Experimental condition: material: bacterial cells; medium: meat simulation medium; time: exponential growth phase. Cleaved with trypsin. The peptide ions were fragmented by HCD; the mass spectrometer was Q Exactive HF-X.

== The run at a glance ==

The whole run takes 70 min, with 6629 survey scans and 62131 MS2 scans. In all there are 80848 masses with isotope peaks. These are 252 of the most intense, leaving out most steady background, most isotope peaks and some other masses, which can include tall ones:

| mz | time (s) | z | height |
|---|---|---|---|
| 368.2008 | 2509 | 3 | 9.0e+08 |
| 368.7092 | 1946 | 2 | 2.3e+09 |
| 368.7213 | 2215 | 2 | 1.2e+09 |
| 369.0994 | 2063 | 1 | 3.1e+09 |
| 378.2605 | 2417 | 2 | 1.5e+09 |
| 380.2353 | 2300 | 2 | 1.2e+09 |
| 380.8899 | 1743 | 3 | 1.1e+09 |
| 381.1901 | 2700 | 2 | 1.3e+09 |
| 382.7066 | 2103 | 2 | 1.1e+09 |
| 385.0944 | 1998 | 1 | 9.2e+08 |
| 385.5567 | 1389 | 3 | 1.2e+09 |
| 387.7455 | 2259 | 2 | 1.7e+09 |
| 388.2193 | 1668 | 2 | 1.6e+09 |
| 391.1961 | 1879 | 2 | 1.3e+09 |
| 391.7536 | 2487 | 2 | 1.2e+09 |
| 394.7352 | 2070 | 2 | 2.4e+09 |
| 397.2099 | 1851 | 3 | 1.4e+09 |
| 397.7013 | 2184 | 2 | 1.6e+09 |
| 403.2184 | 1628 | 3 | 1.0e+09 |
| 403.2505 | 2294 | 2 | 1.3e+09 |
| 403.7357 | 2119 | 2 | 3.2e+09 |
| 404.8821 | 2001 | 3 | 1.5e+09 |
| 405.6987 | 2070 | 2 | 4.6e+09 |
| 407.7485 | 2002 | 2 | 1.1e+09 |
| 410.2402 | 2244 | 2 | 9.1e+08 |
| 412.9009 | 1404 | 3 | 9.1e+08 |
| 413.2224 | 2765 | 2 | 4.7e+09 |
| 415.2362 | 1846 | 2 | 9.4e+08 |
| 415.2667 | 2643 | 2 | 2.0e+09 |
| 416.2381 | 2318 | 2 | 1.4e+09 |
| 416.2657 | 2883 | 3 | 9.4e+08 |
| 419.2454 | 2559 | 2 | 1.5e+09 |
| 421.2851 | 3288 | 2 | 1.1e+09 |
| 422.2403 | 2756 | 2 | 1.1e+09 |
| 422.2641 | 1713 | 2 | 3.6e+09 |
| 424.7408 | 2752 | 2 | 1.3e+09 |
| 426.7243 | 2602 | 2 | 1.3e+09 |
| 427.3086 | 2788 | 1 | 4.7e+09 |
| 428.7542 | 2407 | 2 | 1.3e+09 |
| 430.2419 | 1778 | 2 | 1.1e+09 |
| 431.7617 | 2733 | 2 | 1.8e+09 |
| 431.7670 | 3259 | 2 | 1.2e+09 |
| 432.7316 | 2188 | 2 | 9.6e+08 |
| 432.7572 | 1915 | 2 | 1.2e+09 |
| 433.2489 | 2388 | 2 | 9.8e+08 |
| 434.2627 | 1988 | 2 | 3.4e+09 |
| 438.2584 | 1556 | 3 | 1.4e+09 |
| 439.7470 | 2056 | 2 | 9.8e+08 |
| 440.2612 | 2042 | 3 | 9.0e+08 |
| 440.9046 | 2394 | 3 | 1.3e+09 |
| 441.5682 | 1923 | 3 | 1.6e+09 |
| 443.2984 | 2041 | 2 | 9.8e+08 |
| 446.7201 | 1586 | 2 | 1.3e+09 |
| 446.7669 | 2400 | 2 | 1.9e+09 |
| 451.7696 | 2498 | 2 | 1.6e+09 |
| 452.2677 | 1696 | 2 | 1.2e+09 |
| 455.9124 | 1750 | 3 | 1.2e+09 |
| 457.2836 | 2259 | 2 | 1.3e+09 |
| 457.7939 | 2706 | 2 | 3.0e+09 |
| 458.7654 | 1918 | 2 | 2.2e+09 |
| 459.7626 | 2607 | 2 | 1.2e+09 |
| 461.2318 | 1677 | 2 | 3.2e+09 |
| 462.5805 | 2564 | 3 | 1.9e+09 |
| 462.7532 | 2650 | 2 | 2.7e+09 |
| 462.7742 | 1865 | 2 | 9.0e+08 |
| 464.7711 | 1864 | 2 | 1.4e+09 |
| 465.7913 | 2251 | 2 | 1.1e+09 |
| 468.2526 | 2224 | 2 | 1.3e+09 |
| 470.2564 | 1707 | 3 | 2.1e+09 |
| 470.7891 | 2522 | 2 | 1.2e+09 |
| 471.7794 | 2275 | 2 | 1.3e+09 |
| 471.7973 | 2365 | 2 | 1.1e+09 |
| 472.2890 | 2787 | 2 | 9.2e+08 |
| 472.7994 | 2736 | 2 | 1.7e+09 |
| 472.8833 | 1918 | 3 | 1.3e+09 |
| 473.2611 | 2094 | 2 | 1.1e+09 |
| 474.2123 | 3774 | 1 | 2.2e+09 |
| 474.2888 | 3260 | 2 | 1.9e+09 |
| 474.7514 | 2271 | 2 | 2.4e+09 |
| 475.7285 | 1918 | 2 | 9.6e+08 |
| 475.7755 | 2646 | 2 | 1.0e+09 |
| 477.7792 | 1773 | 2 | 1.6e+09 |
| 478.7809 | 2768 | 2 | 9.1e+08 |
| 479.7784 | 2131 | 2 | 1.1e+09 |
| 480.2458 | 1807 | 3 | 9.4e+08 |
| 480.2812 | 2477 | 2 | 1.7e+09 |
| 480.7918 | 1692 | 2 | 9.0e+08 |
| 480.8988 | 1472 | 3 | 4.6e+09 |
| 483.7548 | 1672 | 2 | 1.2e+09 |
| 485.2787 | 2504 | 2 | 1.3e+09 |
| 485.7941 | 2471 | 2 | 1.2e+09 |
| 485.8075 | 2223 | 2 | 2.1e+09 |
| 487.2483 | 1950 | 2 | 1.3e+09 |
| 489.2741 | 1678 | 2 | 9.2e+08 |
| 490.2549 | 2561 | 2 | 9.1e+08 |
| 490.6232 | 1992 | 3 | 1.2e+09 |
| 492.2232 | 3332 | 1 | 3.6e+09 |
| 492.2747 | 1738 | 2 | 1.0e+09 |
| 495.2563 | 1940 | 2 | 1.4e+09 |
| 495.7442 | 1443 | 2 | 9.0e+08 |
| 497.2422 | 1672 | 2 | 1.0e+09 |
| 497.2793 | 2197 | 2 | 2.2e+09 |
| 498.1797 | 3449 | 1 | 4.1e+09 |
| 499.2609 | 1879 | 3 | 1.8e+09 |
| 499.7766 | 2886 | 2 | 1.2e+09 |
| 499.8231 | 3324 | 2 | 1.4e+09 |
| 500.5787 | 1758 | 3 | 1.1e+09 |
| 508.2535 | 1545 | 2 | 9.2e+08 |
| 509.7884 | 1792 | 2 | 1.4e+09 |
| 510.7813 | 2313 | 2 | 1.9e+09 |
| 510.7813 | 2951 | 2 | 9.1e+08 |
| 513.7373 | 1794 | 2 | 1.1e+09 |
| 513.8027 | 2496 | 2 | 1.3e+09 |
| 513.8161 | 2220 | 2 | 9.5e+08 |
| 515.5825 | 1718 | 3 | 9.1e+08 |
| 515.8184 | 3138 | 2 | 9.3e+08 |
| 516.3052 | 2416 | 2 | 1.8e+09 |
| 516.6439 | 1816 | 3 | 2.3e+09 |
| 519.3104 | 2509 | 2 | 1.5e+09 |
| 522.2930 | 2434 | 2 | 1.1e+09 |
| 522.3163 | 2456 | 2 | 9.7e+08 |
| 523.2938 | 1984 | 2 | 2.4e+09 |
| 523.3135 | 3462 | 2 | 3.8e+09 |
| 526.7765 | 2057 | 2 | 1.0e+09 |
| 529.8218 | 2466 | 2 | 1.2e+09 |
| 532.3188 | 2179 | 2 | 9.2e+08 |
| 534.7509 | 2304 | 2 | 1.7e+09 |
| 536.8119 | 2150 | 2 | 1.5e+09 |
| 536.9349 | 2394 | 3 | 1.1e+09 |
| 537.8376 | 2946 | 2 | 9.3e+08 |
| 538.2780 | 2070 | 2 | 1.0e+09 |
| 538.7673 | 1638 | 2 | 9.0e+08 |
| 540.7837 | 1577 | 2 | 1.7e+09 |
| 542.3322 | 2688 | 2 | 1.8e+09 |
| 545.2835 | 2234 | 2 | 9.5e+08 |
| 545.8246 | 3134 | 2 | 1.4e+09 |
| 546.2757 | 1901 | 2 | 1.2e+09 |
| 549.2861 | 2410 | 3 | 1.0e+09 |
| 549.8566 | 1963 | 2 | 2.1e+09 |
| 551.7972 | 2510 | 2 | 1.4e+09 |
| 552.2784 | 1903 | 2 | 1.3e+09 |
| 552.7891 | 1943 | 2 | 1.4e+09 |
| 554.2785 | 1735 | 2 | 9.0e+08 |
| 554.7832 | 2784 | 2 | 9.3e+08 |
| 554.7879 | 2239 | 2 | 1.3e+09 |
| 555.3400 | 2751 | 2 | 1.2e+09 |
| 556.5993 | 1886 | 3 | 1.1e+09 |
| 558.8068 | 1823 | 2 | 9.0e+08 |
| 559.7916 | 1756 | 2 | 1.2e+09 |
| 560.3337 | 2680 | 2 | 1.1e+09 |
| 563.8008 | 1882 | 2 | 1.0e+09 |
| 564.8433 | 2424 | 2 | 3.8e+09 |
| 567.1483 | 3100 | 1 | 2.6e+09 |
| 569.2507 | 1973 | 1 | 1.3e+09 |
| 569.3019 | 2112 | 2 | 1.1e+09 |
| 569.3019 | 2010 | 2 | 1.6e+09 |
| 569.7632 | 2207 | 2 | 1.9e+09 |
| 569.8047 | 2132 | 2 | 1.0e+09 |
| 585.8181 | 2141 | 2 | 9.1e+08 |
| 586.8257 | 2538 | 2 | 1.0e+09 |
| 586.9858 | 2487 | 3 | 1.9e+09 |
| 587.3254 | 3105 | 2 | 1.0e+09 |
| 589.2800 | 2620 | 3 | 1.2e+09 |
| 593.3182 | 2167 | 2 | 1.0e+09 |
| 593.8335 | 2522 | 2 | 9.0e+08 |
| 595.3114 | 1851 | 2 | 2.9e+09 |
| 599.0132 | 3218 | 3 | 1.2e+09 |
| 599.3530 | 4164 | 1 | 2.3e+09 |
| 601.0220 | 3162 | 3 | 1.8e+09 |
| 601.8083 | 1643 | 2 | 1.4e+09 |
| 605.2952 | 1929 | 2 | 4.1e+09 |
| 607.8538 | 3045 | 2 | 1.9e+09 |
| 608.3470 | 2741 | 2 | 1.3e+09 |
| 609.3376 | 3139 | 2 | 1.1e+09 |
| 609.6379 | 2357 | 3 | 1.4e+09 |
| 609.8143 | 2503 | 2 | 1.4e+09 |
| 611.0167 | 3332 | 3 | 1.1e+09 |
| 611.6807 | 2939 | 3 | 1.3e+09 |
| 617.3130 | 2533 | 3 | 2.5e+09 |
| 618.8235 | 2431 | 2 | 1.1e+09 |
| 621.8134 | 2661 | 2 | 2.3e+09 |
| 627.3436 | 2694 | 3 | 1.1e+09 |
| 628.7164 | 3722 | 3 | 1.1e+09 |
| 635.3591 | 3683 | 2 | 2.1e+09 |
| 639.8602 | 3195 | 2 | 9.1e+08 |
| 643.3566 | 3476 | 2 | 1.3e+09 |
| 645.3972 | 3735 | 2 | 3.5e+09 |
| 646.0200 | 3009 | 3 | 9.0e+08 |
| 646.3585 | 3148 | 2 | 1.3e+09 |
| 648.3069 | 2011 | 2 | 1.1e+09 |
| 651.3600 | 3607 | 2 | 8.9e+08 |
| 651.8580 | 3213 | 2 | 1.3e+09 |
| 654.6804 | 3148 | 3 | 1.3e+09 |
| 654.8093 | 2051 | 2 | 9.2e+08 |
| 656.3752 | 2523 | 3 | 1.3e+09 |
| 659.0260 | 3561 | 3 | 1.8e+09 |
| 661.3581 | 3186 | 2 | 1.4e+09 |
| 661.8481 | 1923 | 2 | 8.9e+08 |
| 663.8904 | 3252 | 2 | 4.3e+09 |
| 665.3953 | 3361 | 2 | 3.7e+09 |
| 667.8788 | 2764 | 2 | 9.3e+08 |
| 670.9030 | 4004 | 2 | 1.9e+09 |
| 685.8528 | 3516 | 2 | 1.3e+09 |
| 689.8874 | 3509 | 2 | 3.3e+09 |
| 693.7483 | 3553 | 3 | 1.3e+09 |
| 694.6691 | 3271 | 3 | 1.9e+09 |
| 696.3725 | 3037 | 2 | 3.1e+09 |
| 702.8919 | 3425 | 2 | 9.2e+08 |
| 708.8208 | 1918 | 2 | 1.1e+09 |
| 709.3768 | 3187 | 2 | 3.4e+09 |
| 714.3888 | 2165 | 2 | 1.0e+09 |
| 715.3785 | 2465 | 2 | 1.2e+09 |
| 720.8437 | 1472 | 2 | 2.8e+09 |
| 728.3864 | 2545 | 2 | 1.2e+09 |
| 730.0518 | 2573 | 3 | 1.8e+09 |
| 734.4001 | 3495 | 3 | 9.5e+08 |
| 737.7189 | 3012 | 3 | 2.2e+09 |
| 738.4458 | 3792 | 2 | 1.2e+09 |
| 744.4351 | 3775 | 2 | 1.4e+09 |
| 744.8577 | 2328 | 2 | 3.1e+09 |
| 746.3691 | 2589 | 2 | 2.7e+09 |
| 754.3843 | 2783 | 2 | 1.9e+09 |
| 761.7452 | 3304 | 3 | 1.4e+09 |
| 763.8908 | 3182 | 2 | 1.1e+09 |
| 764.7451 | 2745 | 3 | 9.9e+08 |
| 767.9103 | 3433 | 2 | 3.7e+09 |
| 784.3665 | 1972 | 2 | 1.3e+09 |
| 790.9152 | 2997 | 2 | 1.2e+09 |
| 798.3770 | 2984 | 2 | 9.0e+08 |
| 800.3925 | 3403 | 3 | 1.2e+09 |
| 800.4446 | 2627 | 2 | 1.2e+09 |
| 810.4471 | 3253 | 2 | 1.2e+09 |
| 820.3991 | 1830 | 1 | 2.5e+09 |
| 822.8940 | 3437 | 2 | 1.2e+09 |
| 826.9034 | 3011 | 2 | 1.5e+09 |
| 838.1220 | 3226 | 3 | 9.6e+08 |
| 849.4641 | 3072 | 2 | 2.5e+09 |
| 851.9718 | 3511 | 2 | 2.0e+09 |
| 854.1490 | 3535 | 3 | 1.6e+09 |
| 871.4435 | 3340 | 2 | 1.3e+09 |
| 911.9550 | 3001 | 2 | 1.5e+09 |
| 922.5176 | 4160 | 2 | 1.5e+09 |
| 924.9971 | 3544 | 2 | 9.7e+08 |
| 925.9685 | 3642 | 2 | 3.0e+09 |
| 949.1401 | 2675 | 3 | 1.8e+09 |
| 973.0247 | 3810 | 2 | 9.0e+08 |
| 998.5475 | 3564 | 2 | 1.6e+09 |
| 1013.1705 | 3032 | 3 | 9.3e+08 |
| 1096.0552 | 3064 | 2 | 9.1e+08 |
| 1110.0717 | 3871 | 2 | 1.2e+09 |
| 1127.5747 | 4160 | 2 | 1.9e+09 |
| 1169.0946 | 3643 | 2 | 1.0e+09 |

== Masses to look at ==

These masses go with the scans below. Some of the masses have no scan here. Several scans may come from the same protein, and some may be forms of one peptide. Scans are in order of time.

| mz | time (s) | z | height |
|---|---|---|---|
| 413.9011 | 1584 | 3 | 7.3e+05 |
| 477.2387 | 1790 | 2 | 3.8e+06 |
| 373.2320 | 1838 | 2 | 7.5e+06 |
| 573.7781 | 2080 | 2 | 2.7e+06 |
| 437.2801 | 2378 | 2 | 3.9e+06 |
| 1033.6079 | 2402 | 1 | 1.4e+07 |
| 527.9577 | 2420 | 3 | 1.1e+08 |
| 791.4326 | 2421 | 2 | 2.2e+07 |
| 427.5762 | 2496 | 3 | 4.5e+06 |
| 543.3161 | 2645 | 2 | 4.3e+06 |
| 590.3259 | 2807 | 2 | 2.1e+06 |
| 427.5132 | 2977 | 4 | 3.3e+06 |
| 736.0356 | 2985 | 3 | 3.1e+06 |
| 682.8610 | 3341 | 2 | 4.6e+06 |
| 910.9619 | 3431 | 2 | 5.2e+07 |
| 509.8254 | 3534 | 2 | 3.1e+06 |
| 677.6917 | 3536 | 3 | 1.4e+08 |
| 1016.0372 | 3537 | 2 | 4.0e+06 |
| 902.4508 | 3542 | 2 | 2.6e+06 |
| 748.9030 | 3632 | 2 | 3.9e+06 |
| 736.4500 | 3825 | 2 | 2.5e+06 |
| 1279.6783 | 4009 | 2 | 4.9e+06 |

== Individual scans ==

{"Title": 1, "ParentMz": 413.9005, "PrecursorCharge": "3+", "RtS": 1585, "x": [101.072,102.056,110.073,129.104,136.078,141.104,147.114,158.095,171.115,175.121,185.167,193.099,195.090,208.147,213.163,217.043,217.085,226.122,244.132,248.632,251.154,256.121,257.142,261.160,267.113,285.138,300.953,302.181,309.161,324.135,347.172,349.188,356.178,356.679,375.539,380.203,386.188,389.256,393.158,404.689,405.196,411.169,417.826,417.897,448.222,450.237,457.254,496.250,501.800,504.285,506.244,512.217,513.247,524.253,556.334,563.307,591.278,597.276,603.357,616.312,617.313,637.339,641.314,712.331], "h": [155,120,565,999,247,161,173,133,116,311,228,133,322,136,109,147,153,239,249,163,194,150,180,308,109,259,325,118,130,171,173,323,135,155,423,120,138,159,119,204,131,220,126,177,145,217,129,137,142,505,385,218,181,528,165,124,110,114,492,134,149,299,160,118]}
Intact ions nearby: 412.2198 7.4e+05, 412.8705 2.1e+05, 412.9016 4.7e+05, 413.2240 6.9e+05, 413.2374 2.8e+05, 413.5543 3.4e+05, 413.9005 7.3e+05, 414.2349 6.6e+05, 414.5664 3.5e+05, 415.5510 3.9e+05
Assignment: GHESLLVDKNK
Confidence in the match: 0.99
Fragment annotation: 102.056 imm. E, 110.073 imm. H, 129.104 y1-H2O, 147.114 y1, 195.090 b2, 244.132 y2-NH3, 261.160 y2, 302.181 y5++, 324.135 b3, 389.256 y3, 393.158 b4-H2O, 411.169 b4, 504.285 y4, 506.244 b5-H2O, 524.253 b5, 603.357 y5, 637.339 b6
Apparently also in the isolation window: HFIDQM[Oxidation]TSSR (3+, m/z 413.20): 175.121 y1, 285.138 b2, 349.188 y3, 450.237 y4, 597.276 y5, 641.314 b5

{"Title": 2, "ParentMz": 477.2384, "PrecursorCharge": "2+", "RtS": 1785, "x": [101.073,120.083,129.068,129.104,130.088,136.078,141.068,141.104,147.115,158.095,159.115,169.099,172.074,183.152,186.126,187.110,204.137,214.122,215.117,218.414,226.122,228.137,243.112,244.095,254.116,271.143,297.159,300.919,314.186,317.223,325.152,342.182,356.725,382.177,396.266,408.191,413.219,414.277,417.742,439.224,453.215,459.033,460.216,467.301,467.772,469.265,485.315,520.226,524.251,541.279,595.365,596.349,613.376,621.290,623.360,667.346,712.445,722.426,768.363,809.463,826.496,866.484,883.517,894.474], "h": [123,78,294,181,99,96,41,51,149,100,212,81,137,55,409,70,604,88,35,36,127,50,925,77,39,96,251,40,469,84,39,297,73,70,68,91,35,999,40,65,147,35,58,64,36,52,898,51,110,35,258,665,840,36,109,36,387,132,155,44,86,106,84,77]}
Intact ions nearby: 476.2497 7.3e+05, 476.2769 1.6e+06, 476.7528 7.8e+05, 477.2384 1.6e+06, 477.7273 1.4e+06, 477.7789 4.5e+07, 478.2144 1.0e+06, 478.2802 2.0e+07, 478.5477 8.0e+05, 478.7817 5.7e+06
Assignment: NATDIYEK
Confidence in the match: 0.85
Fragment annotation: 130.088 y1-NH3, 136.078 imm. Y, 147.115 y1, 158.095 a2, 439.224 y3, 768.363 y6

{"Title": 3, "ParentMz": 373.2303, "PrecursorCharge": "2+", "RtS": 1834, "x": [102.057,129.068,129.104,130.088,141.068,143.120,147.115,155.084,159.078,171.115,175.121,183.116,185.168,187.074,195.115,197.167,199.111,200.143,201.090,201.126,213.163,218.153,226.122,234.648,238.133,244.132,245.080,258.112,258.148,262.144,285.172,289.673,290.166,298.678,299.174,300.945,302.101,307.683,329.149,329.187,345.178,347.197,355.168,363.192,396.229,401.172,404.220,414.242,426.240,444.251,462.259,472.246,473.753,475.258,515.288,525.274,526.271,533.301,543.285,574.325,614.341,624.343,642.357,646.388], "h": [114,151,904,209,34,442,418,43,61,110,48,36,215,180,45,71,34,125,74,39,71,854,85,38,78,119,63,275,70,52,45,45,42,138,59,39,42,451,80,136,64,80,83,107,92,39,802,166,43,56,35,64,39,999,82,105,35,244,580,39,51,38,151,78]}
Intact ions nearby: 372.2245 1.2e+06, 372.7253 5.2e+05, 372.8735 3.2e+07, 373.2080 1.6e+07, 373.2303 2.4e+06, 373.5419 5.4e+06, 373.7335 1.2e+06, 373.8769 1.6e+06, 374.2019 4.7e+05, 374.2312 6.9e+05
Assignment: VLAVTDK
Confidence in the match: 0.99
Fragment annotation: 129.104 y1-H2O, 130.088 y1-NH3, 147.115 y1, 185.168 a2, 213.163 b2, 244.132 y2-H2O, 258.148 y5-H2O++, 262.144 y2, 345.178 y3-H2O, 363.192 y3, 444.251 y4-H2O, 462.259 y4, 515.288 y5-H2O, 533.301 y5, 646.388 y6
Apparently also in the isolation window: GLKDEVAGEAK (3+, m/z 372.87): 171.115 b2, 218.153 y2, 347.197 y3, 404.220 y4, 414.242 b4, 475.258 y5, 543.285 b5, 574.325 y6, 642.357 b6

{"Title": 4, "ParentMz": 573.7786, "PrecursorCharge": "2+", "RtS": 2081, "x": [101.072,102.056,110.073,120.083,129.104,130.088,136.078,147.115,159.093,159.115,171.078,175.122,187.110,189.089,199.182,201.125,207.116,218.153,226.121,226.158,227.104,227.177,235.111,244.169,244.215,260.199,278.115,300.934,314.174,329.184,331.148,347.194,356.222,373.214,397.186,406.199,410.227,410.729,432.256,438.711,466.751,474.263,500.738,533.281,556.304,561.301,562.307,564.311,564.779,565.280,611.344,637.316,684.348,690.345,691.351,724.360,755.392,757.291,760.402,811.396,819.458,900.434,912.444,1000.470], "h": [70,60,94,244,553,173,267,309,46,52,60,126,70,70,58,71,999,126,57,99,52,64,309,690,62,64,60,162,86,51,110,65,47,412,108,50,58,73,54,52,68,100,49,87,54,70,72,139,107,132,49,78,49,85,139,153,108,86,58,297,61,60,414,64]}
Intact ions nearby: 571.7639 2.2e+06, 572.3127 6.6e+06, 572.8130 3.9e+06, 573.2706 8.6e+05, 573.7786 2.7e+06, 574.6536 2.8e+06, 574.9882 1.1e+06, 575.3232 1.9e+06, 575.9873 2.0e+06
Assignment: SFTSSYTPEK
Confidence in the match: 0.99
Fragment annotation: 102.056 imm. E, 120.083 imm. F, 129.104 y1-H2O, 130.088 y1-NH3, 136.078 imm. Y, 147.115 y1, 171.078 int TS-H2O, 189.089 int TS, 207.116 a2, 227.104 int PE, 235.111 b2, 373.214 y3, 406.199 y7++, 474.263 y4, 724.360 y6, 811.396 y7, 912.444 y8

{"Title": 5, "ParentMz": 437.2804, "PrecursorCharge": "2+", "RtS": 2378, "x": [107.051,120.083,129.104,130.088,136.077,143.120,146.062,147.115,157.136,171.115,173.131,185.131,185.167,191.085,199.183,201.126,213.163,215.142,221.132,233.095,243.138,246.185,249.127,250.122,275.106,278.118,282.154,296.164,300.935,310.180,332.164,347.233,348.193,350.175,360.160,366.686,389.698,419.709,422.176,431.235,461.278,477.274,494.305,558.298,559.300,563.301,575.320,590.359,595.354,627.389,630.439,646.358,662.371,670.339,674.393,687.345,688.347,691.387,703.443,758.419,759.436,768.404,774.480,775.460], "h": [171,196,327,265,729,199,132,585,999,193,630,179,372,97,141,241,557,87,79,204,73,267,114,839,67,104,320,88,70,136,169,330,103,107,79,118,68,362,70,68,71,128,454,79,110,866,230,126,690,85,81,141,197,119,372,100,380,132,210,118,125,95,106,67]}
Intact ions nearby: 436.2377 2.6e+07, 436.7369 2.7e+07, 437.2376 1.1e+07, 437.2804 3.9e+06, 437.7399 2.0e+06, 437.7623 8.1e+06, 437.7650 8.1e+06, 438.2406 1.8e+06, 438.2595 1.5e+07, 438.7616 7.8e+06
Assignment: VALLTGATK
Confidence in the match: 0.90
Fragment annotation: 129.104 y1-H2O, 130.088 y1-NH3, 143.120 a2, 147.115 y1, 171.115 b2, 477.274 y5, 590.359 y6, 703.443 y7, 774.480 y8
Apparently also in the isolation window: NYTFTVK (2+, m/z 436.74): 246.185 y2, 278.118 b2, 347.233 y3, 494.305 y4, 595.354 y5, 758.419 y6

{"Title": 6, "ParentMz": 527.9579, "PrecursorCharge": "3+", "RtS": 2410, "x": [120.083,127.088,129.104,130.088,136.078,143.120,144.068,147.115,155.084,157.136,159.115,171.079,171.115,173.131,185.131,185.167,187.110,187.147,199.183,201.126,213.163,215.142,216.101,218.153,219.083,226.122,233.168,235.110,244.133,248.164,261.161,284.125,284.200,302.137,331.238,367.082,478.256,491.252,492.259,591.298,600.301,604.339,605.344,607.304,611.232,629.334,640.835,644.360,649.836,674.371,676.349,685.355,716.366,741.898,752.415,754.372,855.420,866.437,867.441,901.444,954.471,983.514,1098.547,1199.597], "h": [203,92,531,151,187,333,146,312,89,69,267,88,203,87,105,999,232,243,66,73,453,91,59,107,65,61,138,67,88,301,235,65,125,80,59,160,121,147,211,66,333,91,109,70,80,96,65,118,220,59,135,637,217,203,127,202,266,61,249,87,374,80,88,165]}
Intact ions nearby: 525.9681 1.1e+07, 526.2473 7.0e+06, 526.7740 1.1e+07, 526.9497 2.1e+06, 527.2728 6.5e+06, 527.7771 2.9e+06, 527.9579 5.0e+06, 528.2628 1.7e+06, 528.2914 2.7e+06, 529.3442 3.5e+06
Against scan 3, the neutral mass is about 836.41 Da heavier. Recurring here: scan 3's b2 and y1. Moved by the same mass: that scan's y2 to 1098.547 (y9 here), y3 to 1199.597 (y10 here).
Assignment: VLAVTDKTFETETK
Confidence in the match: 0.99
Fragment annotation: 120.083 imm. F, 129.104 y1-H2O, 130.088 y1-NH3, 143.120 int AV-CO, 147.115 y1, 157.136 int LA-CO, 171.115 int AV, 173.131 int VT-CO, 185.131 int LA, 185.167 a2, 201.126 int VT, 213.163 b2, 244.133 int DK, 248.164 y2, 284.200 b3, 478.256 y4, 492.259 y8++, 591.298 y10-H2O++, 600.301 y10++, 607.304 y5, 640.835 y11-H2O++, 649.836 y11++, 676.349 y12-H2O++, 685.355 y12++, 741.898 y13++, 754.372 y6, 855.420 y7, 983.514 y8, 1098.547 y9, 1199.597 y10

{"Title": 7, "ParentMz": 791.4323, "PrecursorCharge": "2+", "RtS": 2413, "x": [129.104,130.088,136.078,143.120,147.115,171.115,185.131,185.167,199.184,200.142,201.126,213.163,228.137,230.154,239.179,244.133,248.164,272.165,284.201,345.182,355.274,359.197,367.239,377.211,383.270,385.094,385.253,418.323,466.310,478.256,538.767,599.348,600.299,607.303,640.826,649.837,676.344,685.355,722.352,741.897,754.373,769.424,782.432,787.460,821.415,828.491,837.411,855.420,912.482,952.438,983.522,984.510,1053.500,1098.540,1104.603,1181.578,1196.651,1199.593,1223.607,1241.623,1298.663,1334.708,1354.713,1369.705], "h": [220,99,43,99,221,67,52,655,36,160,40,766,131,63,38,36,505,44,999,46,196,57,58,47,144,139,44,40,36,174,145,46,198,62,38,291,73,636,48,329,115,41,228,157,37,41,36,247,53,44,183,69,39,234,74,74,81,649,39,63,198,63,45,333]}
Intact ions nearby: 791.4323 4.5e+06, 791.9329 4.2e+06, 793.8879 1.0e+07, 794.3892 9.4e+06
The same neutral mass as scan 6, in a different charge state and at about the same time. The peaks in common include that scan's y7, y8, y9, y10, y10++, y11++, y12++ and y13++.
Assignment: VLAVTDKTFETETK
Confidence in the match: 0.99
Fragment annotation: 129.104 y1-H2O, 130.088 y1-NH3, 143.120 int AV-CO, 147.115 y1, 171.115 int AV, 185.131 int LA, 185.167 a2, 201.126 int VT, 213.163 b2, 230.154 y2-H2O, 244.133 int DK, 248.164 y2, 272.165 int AVT, 284.201 b3, 345.182 int TDK, 355.274 a4, 359.197 y3-H2O, 377.211 y3, 383.270 b4, 466.310 b5-H2O, 478.256 y4, 599.348 b6, 600.299 y10++, 607.303 y5, 640.826 y11-H2O++, 649.837 y11++, 676.344 y12-H2O++, 685.355 y12++, 741.897 y13++, 754.373 y6, 782.432 parent-H2O++, 828.491 b8, 837.411 y7-H2O, 855.420 y7, 983.522 y8, 1098.540 y9, 1104.603 b10, 1181.578 y10-H2O, 1199.593 y10, 1298.663 y11, 1334.708 b12, 1369.705 y12

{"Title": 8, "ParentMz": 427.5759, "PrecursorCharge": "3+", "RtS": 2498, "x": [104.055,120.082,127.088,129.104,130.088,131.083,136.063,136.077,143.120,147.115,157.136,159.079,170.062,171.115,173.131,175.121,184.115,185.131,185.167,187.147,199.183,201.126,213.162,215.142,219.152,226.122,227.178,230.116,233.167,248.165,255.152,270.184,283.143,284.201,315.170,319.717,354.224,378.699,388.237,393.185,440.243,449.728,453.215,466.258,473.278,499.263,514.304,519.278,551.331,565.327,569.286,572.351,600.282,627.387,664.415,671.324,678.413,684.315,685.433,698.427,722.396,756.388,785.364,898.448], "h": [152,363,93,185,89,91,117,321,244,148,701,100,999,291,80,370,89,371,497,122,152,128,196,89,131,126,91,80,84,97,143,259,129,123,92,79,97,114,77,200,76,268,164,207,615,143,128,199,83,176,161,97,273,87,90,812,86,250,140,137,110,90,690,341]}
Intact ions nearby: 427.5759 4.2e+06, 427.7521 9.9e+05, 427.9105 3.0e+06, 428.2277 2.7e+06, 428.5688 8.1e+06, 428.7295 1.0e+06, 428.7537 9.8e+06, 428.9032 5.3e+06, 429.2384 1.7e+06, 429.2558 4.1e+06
Assignment: LGLVITDEQHR
Confidence in the match: 0.99
Fragment annotation: 143.120 a2, 171.115 b2, 175.121 y1, 270.184 int GLV, 284.201 b3, 393.185 y6++, 440.243 y3, 449.728 y7++, 499.263 y8++, 569.286 y4, 684.315 y5, 785.364 y6, 898.448 y7

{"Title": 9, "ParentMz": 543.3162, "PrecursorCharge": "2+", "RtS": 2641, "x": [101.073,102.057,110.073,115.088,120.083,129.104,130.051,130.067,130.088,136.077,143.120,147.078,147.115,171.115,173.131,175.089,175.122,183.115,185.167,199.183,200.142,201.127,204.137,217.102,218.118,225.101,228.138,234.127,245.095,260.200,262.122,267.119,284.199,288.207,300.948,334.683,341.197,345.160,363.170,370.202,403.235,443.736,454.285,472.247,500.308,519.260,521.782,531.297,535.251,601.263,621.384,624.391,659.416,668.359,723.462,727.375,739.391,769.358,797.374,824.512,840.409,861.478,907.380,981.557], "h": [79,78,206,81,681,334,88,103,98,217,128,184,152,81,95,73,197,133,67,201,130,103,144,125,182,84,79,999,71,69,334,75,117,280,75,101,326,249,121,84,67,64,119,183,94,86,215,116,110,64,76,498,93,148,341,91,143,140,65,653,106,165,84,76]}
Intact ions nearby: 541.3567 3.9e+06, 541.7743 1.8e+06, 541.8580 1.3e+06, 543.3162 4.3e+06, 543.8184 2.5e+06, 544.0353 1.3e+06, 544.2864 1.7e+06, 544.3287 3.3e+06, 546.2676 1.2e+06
Assignment: NFTVGLLHGK
Confidence in the match: 0.99
Fragment annotation: 110.073 imm. H, 120.083 imm. F, 129.104 y1-H2O, 130.088 y1-NH3, 143.120 int GL-CO, 147.115 y1, 171.115 int GL, 173.131 int TV-CO, 183.115 int TV-H2O, 201.127 int TV, 204.137 y2, 234.127 a2, 245.095 b2-NH3, 262.122 b2, 284.199 int GLL, 341.197 y3, 345.160 b3-H2O, 363.170 b3, 454.285 y4, 519.260 b5, 624.391 y6, 723.462 y7, 824.512 y8

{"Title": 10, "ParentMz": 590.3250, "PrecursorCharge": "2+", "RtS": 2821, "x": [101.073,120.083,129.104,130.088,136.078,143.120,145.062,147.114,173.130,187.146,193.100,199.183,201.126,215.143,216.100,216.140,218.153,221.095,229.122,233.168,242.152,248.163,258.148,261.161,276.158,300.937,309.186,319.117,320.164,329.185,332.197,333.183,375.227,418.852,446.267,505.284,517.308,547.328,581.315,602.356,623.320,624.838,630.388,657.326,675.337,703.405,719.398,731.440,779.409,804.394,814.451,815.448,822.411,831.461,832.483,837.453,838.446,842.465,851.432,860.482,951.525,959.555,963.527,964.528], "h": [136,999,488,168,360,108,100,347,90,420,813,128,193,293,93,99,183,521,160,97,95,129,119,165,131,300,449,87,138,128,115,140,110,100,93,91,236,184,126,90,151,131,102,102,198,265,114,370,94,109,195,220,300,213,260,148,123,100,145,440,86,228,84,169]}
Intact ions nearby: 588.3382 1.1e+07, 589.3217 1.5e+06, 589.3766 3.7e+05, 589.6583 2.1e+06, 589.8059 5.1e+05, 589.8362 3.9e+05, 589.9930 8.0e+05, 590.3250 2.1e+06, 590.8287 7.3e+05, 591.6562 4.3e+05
Assignment: GYVETLALDAK
Confidence in the match: 0.99
Fragment annotation: 129.104 y1-H2O, 130.088 y1-NH3, 136.078 imm. Y, 147.114 y1, 193.100 a2, 201.126 y2-NH3, 218.153 y2, 221.095 b2, 320.164 b3, 333.183 y3, 446.267 y4, 517.308 y5, 581.315 parent-H2O++, 630.388 y6, 731.440 y7, 842.465 y8-H2O, 860.482 y8, 959.555 y9

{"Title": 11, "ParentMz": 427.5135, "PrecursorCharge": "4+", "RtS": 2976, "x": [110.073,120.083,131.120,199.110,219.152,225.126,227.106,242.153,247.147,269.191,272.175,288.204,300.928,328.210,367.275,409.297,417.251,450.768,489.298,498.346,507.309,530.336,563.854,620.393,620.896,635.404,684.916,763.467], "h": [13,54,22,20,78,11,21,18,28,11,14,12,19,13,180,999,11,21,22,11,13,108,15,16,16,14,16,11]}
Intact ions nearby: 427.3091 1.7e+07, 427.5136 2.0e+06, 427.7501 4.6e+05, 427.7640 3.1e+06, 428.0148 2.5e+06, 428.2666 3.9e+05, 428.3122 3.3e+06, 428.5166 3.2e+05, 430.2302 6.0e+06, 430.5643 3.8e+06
Assignment: IQPEILLHQHLLPR
Confidence in the match: 0.90
Fragment annotation: 110.073 imm. H, 225.126 b2-NH3, 242.153 b2, 272.175 y2, 450.768 y7++, 489.298 y12+++, 498.346 y4, 507.309 y8++, 563.854 y9++, 620.393 y10++, 620.896 y10++ M+1, 635.404 y5, 684.916 y11++, 763.467 y6

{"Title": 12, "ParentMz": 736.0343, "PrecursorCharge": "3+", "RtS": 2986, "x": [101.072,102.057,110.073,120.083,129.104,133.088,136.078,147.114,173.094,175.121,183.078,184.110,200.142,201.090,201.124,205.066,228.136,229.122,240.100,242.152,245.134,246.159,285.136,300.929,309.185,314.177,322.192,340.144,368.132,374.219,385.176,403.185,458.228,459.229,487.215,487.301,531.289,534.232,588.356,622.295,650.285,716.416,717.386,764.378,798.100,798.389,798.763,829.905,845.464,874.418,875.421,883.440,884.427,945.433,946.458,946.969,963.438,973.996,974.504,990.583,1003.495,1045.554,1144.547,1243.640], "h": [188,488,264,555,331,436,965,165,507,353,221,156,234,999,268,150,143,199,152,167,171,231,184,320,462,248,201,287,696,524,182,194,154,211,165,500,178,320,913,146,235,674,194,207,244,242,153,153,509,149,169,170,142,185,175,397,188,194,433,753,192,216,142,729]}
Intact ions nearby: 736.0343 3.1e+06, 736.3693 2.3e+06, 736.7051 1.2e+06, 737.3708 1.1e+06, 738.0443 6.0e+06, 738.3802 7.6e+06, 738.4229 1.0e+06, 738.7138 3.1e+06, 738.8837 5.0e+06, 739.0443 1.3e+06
Assignment: EAIYAMHFPTAEEQTIQAR
Confidence in the match: 0.99
Fragment annotation: 101.072 imm. Q, 102.057 a1, 110.073 imm. H, 120.083 imm. F, 136.078 imm. Y, 173.094 a2, 175.121 y1, 183.078 b2-H2O, 201.090 b2, 242.152 int IQ, 245.134 int FP, 246.159 y2, 285.136 int HF, 314.177 b3, 374.219 y3, 459.229 b4-H2O, 487.215 int AMHF, 487.301 y4, 588.356 y5, 716.416 y6, 764.378 y13++, 829.905 y14++, 845.464 y7, 945.433 b8-H2O, 946.969 y16++, 963.438 b8, 974.504 y8, 1003.495 y17++, 1045.554 y9, 1243.640 y11

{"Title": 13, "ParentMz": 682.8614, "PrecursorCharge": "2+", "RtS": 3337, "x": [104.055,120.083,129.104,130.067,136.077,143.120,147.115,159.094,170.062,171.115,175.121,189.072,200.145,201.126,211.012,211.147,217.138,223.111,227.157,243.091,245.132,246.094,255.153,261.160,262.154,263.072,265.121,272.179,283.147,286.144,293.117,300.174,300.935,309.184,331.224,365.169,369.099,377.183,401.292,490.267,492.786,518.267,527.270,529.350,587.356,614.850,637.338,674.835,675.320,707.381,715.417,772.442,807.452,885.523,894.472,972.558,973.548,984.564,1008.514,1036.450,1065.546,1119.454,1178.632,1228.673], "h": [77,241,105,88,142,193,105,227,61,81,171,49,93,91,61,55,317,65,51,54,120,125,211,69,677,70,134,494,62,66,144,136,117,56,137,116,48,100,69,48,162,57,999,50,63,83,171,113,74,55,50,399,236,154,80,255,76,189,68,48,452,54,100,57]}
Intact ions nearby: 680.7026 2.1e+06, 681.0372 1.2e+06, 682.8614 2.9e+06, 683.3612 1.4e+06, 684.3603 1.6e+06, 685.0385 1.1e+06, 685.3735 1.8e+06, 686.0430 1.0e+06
Assignment: MGGFSLGQADILR
Confidence in the match: 0.99
Fragment annotation: 104.055 imm. M, 120.083 imm. F, 175.121 y1, 189.072 b2, 246.094 b3, 401.292 y3, 587.356 y5, 715.417 y6, 772.442 y7, 885.523 y8, 972.558 y9

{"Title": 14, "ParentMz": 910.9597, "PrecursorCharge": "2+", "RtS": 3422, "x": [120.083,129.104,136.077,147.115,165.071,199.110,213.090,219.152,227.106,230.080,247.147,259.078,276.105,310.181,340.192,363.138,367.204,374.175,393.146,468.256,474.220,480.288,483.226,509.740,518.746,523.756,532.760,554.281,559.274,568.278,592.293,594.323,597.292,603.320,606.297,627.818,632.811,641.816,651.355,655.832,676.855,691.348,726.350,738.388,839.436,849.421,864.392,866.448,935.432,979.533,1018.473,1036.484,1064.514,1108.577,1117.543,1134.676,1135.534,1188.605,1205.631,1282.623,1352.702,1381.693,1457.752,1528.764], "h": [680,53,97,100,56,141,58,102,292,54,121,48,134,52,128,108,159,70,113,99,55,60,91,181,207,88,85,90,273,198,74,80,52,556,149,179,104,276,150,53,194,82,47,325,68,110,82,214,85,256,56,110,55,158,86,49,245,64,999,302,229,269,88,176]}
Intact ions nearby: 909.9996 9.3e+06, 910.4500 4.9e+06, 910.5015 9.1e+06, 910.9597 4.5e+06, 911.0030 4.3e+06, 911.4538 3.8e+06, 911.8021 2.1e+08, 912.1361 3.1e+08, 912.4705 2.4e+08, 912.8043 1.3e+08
Assignment: no peptide assigned

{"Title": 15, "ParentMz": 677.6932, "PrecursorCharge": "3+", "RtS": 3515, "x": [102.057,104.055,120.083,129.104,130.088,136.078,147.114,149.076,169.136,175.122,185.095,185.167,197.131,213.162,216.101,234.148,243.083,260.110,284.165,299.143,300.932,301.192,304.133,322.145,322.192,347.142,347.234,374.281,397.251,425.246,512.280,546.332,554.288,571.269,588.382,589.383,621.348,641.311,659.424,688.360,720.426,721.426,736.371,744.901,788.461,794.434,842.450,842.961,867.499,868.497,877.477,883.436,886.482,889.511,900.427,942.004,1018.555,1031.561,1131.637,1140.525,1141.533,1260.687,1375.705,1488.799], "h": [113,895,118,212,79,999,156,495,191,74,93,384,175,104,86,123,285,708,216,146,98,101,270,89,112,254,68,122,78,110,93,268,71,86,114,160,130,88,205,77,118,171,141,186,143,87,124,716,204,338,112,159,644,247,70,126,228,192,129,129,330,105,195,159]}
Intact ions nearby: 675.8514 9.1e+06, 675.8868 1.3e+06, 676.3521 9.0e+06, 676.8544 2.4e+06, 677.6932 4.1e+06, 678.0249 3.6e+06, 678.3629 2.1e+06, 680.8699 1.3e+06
Assignment: MQSPVLDELETEIGDKVK
Confidence in the match: 0.99
Fragment annotation: 102.057 imm. E, 104.055 imm. M, 129.104 y1-H2O, 130.088 y1-NH3, 147.114 y1, 169.136 int PV-CO, 185.095 int SP, 185.167 int VL-CO, 197.131 int PV, 213.162 int VL, 216.101 int QS, 243.083 b2-NH3, 260.110 b2, 284.165 int SPV, 347.142 b3, 374.281 y3, 397.251 int SPVL, 425.246 int PVLD, 546.332 y5, 554.288 int PVLDE, 659.424 y6, 688.360 y12++, 744.901 y13++, 788.461 y7, 794.434 y14++, 842.961 y15++, 877.477 y16-H2O++, 886.482 y16++, 889.511 y8, 900.427 b8, 942.004 y17-NH3++, 1018.555 y9, 1131.637 y10, 1260.687 y11, 1375.705 y12, 1488.799 y13

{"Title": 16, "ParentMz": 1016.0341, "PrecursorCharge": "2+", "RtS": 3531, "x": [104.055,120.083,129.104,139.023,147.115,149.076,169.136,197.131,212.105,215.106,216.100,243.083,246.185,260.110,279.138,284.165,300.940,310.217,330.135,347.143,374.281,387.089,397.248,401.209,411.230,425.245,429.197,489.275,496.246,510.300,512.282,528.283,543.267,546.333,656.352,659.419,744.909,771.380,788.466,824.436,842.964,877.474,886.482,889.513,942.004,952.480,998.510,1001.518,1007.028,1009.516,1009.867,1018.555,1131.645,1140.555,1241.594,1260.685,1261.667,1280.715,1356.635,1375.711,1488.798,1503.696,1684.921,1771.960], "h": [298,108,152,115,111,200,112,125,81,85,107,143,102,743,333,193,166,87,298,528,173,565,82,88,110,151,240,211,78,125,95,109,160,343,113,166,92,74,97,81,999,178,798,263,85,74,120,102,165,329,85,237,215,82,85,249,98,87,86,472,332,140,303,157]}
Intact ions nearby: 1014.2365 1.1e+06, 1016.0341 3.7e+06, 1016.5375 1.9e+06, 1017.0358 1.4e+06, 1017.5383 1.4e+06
Same neutral mass as scan 15, at another charge and at about the same time. The peaks in common include that scan's y9, y10, y11, y12, y13, y13++, y15++ and y16++.
Assignment: MQSPVLDELETEIGDKVK
Confidence in the match: 0.99
Fragment annotation: 104.055 imm. M, 129.104 y1-H2O, 147.115 y1, 169.136 int PV-CO, 197.131 int PV, 216.100 int QS, 243.083 b2-NH3, 246.185 y2, 260.110 b2, 284.165 int SPV, 310.217 int PVL, 347.143 b3, 374.281 y3, 397.248 int SPVL, 401.209 int TEIG, 425.245 int PVLD, 543.267 b5, 546.333 y5, 656.352 b6, 659.419 y6, 744.909 y13++, 771.380 b7, 788.466 y7, 842.964 y15++, 877.474 y16-H2O++, 886.482 y16++, 889.513 y8, 942.004 y17-NH3++, 1007.028 parent-H2O++, 1018.555 y9, 1131.645 y10, 1260.685 y11, 1375.711 y12, 1488.798 y13, 1684.921 y15, 1771.960 y16

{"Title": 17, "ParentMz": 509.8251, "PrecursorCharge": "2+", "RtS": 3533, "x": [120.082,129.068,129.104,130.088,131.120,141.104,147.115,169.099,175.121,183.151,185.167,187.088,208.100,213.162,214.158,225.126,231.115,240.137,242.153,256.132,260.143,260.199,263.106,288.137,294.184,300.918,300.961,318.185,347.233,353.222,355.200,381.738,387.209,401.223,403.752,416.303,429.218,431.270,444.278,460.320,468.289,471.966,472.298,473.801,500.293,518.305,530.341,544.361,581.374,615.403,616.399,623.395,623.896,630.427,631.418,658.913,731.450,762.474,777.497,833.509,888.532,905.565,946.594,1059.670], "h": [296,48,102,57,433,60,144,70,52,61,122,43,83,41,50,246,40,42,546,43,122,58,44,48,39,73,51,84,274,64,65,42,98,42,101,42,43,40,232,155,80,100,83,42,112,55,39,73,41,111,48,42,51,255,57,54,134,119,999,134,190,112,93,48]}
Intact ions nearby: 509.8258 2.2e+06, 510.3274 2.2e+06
Assignment: IQFGLISIK
Confidence in the match: 0.99
Fragment annotation: 120.082 imm. F, 129.104 y1-H2O, 130.088 y1-NH3, 147.115 y1, 214.158 a2, 225.126 b2-NH3, 242.153 b2, 260.199 y2, 318.185 int FGL, 347.233 y3, 429.218 b4-NH3, 431.270 int FGLI, 444.278 y8-H2O++, 460.320 y4, 630.427 y6, 777.497 y7, 888.532 y8-NH3, 905.565 y8

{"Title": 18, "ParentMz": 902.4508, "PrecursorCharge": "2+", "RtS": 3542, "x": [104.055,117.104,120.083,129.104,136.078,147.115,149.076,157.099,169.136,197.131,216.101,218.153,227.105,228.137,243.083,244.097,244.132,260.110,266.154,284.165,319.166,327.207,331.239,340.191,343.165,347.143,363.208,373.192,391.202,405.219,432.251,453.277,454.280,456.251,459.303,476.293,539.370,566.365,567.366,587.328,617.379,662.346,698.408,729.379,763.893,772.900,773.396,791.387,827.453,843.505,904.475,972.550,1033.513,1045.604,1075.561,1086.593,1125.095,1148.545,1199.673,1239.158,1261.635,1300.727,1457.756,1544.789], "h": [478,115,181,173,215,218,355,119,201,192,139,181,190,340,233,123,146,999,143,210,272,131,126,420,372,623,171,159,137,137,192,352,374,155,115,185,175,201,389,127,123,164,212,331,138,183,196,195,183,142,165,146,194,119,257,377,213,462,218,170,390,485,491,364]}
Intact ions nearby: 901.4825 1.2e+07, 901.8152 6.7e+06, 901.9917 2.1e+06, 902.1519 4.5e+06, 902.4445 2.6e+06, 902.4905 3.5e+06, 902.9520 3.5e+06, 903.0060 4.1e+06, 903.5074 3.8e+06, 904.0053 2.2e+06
Compared with scan 16, the neutral mass is about 227.17 Da lighter. Recurring here: that scan's b2, b3 and y1. Moved by the same mass: that scan's y5 to 319.166 (y3 here), y6 to 432.251 (y4 here), y8 to 662.346 (y6 here), y9 to 791.387 (y7 here), y10 to 904.475 (y8 here).
Assignment: MQSPVLDELETEIGDK
Confidence in the match: 0.99
Fragment annotation: 104.055 imm. M, 129.104 y1-H2O, 147.115 y1, 243.083 b2-NH3, 244.132 y2-H2O, 260.110 b2, 266.154 int SPV-H2O, 284.165 int SPV, 319.166 y3, 347.143 b3, 432.251 y4, 662.346 y6, 729.379 y13++, 763.893 y14-H2O++, 772.900 y14++, 773.396 y14++ M+1, 791.387 y7, 904.475 y8, 1033.513 y9, 1148.545 y10, 1261.635 y11, 1457.756 y13, 1544.789 y14

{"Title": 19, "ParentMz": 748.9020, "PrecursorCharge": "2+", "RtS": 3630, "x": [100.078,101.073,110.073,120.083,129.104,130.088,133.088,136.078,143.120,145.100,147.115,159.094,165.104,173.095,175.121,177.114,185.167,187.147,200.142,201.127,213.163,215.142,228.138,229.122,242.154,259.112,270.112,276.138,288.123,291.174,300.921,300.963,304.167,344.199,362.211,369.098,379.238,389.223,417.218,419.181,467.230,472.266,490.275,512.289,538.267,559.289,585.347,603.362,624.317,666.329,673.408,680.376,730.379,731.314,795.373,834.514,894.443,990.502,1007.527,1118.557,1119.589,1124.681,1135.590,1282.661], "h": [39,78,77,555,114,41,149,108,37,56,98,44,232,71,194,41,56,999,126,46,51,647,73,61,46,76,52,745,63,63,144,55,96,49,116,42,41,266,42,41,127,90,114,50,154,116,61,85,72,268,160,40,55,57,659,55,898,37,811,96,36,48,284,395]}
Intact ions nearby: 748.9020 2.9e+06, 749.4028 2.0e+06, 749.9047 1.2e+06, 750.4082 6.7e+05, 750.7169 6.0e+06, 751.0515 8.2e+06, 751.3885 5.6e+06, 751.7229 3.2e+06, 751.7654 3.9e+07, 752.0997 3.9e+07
Assignment: TIFQLVEQAYER
Confidence in the match: 0.99
Fragment annotation: 101.073 imm. Q, 120.083 imm. F, 136.078 imm. Y, 175.121 y1, 185.167 int LV-CO, 187.147 a2, 201.127 int VE-CO, 213.163 int LV, 215.142 b2, 229.122 int VE, 242.154 int QL, 276.138 int FQ, 304.167 y2, 344.199 b3-H2O, 362.211 b3, 389.223 int IFQ, 467.230 y3, 472.266 b4-H2O, 490.275 b4, 538.267 y4, 559.289 y9-H2O++, 585.347 b5-H2O, 603.362 b5, 666.329 y5, 795.373 y6, 894.443 y7, 990.502 y8-NH3, 1007.527 y8, 1118.557 y9-NH3, 1135.590 y9, 1282.661 y10

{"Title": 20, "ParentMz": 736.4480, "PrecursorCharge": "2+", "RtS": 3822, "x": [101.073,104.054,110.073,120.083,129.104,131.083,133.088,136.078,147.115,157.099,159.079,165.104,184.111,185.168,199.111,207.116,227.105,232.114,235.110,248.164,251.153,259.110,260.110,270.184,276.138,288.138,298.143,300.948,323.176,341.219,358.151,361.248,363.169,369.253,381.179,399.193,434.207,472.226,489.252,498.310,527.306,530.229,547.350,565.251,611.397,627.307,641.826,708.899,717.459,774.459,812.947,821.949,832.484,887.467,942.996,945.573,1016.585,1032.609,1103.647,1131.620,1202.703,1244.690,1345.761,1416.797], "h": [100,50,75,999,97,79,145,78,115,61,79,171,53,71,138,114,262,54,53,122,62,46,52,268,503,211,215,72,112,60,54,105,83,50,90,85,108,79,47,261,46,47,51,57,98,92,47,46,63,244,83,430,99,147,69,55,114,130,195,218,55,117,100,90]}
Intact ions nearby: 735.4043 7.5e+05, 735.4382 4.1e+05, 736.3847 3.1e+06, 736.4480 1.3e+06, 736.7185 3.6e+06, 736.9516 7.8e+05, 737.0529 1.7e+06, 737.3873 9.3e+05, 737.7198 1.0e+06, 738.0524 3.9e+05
Assignment: GVLVASLDGILTSVK
Confidence in the match: 0.99
Fragment annotation: 129.104 a2, 147.115 y1, 157.099 b2, 270.184 b3, 369.253 b4, 547.350 y5, 717.459 y7, 832.484 y8, 945.573 y9, 1032.609 y10, 1103.647 y11, 1202.703 y12
Apparently also in the isolation window: ASFQMPEATLDEIYIHLTK (3+, m/z 736.38): 159.079 b2, 248.164 y2, 361.248 y3, 434.207 b4, 498.310 y4, 565.251 b5, 611.397 y5, 774.459 y6, 1016.585 y8, 1131.620 y9, 1416.797 y12

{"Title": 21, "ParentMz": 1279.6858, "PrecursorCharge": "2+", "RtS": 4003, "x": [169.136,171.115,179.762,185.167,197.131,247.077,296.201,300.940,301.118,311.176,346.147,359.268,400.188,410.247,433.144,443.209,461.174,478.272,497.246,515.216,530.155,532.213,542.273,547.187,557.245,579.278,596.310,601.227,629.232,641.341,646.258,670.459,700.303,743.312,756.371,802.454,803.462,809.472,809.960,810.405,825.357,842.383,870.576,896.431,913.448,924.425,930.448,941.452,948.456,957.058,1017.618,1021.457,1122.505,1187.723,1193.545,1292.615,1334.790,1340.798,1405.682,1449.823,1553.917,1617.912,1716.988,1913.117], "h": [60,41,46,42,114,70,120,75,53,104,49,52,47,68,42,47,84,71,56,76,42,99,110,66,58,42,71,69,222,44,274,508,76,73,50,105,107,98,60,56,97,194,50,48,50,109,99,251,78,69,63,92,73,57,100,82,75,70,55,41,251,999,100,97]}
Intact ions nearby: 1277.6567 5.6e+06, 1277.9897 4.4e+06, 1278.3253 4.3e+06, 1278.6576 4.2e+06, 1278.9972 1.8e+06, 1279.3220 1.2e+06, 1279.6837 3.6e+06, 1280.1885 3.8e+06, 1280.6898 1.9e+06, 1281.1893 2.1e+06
Assignment: MDVDANPVVPADFGIM[Oxidation]SIPTLLVK
Confidence in the match: 0.99
Fragment annotation: 169.136 int PV-CO, 171.115 int GI, 197.131 int PV, 247.077 b2, 296.201 int PVV, 301.118 int DAN, 311.176 int NPV, 346.147 b3, 359.268 y3, 400.188 int VDAN, 410.247 int NPVV, 461.174 b4, 532.213 b5, 629.232 b6-NH3, 646.258 b6, 670.459 y6, 743.312 b7, 825.357 b8-NH3, 842.383 b8, 870.576 y8, 924.425 b9-NH3, 941.452 b9, 957.058 y18++, 1017.618 y9, 1187.723 y11, 1334.790 y12, 1449.823 y13, 1553.917 y15-CH4SO, 1617.912 y15, 1716.988 y16, 1913.117 y18

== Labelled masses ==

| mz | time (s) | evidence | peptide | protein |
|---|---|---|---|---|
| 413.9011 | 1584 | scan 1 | GHESLLVDKNK | DUF72 domain-containing protein (A0AAW9JUH2) |
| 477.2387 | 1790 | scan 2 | NATDIYEK | recG |
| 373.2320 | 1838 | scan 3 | VLAVTDK | trxA |
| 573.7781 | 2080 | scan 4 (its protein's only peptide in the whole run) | SFTSSYTPEK | AI-2E family transporter (A0AAW9JXS6) (rests on one peptide) |
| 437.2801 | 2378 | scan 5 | VALLTGATK | recG |
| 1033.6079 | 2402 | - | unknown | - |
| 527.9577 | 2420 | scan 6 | VLAVTDKTFETETK | trxA |
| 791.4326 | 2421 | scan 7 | VLAVTDKTFETETK | trxA |
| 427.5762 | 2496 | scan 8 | LGLVITDEQHR | recG |
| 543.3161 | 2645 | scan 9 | NFTVGLLHGK | recG |
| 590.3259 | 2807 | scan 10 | GYVETLALDAK | DUF72 domain-containing protein (A0AAW9JUH2) |
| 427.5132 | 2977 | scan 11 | IQPEILLHQHLLPR | dnaE |
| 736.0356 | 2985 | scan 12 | EAIYAMHFPTAEEQTIQAR | recG |
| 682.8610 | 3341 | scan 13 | MGGFSLGQADILR | dnaE |
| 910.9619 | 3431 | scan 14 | unknown | - |
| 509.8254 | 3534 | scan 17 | IQFGLISIK | dnaE |
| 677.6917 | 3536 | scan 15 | MQSPVLDELETEIGDKVK | trxA |
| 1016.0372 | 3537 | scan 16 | MQSPVLDELETEIGDKVK | trxA |
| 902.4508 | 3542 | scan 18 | MQSPVLDELETEIGDK | trxA |
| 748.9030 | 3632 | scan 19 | TIFQLVEQAYER | recG |
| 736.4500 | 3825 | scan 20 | GVLVASLDGILTSVK | dnaE |
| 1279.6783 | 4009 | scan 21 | MDVDANPVVPADFGIM[Oxidation]SIPTLLVK | trxA |

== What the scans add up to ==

- Scans 1 and 10: 2 peptides of DUF72 domain-containing protein (RAK27_11230, A0AAW9JUH2). These scans cover residues 11-21 and 228-238 of its 280 residues.
- Scans 2, 5, 8, 9, 12 and 19: 6 peptides of ATP-dependent DNA helicase RecG (recG, A0AAW9JXN6). These scans cover residues 156-167, 191-209, 337-345, 380-390, 487-494 and 503-512 of its 683 residues.
- Scans 3, 6, 7, 15, 16, 18 and 21: 5 peptides of Thioredoxin (trxA, A0AAW9K564). These scans cover residues 2-15, 33-50 and 54-77 of its 103 residues.
- Scans 11, 13, 17 and 20: 4 peptides of DNA polymerase III subunit alpha (dnaE, A0AAW9JV80). These scans cover residues 260-273, 669-681, 802-810 and 867-881 of its 1114 residues.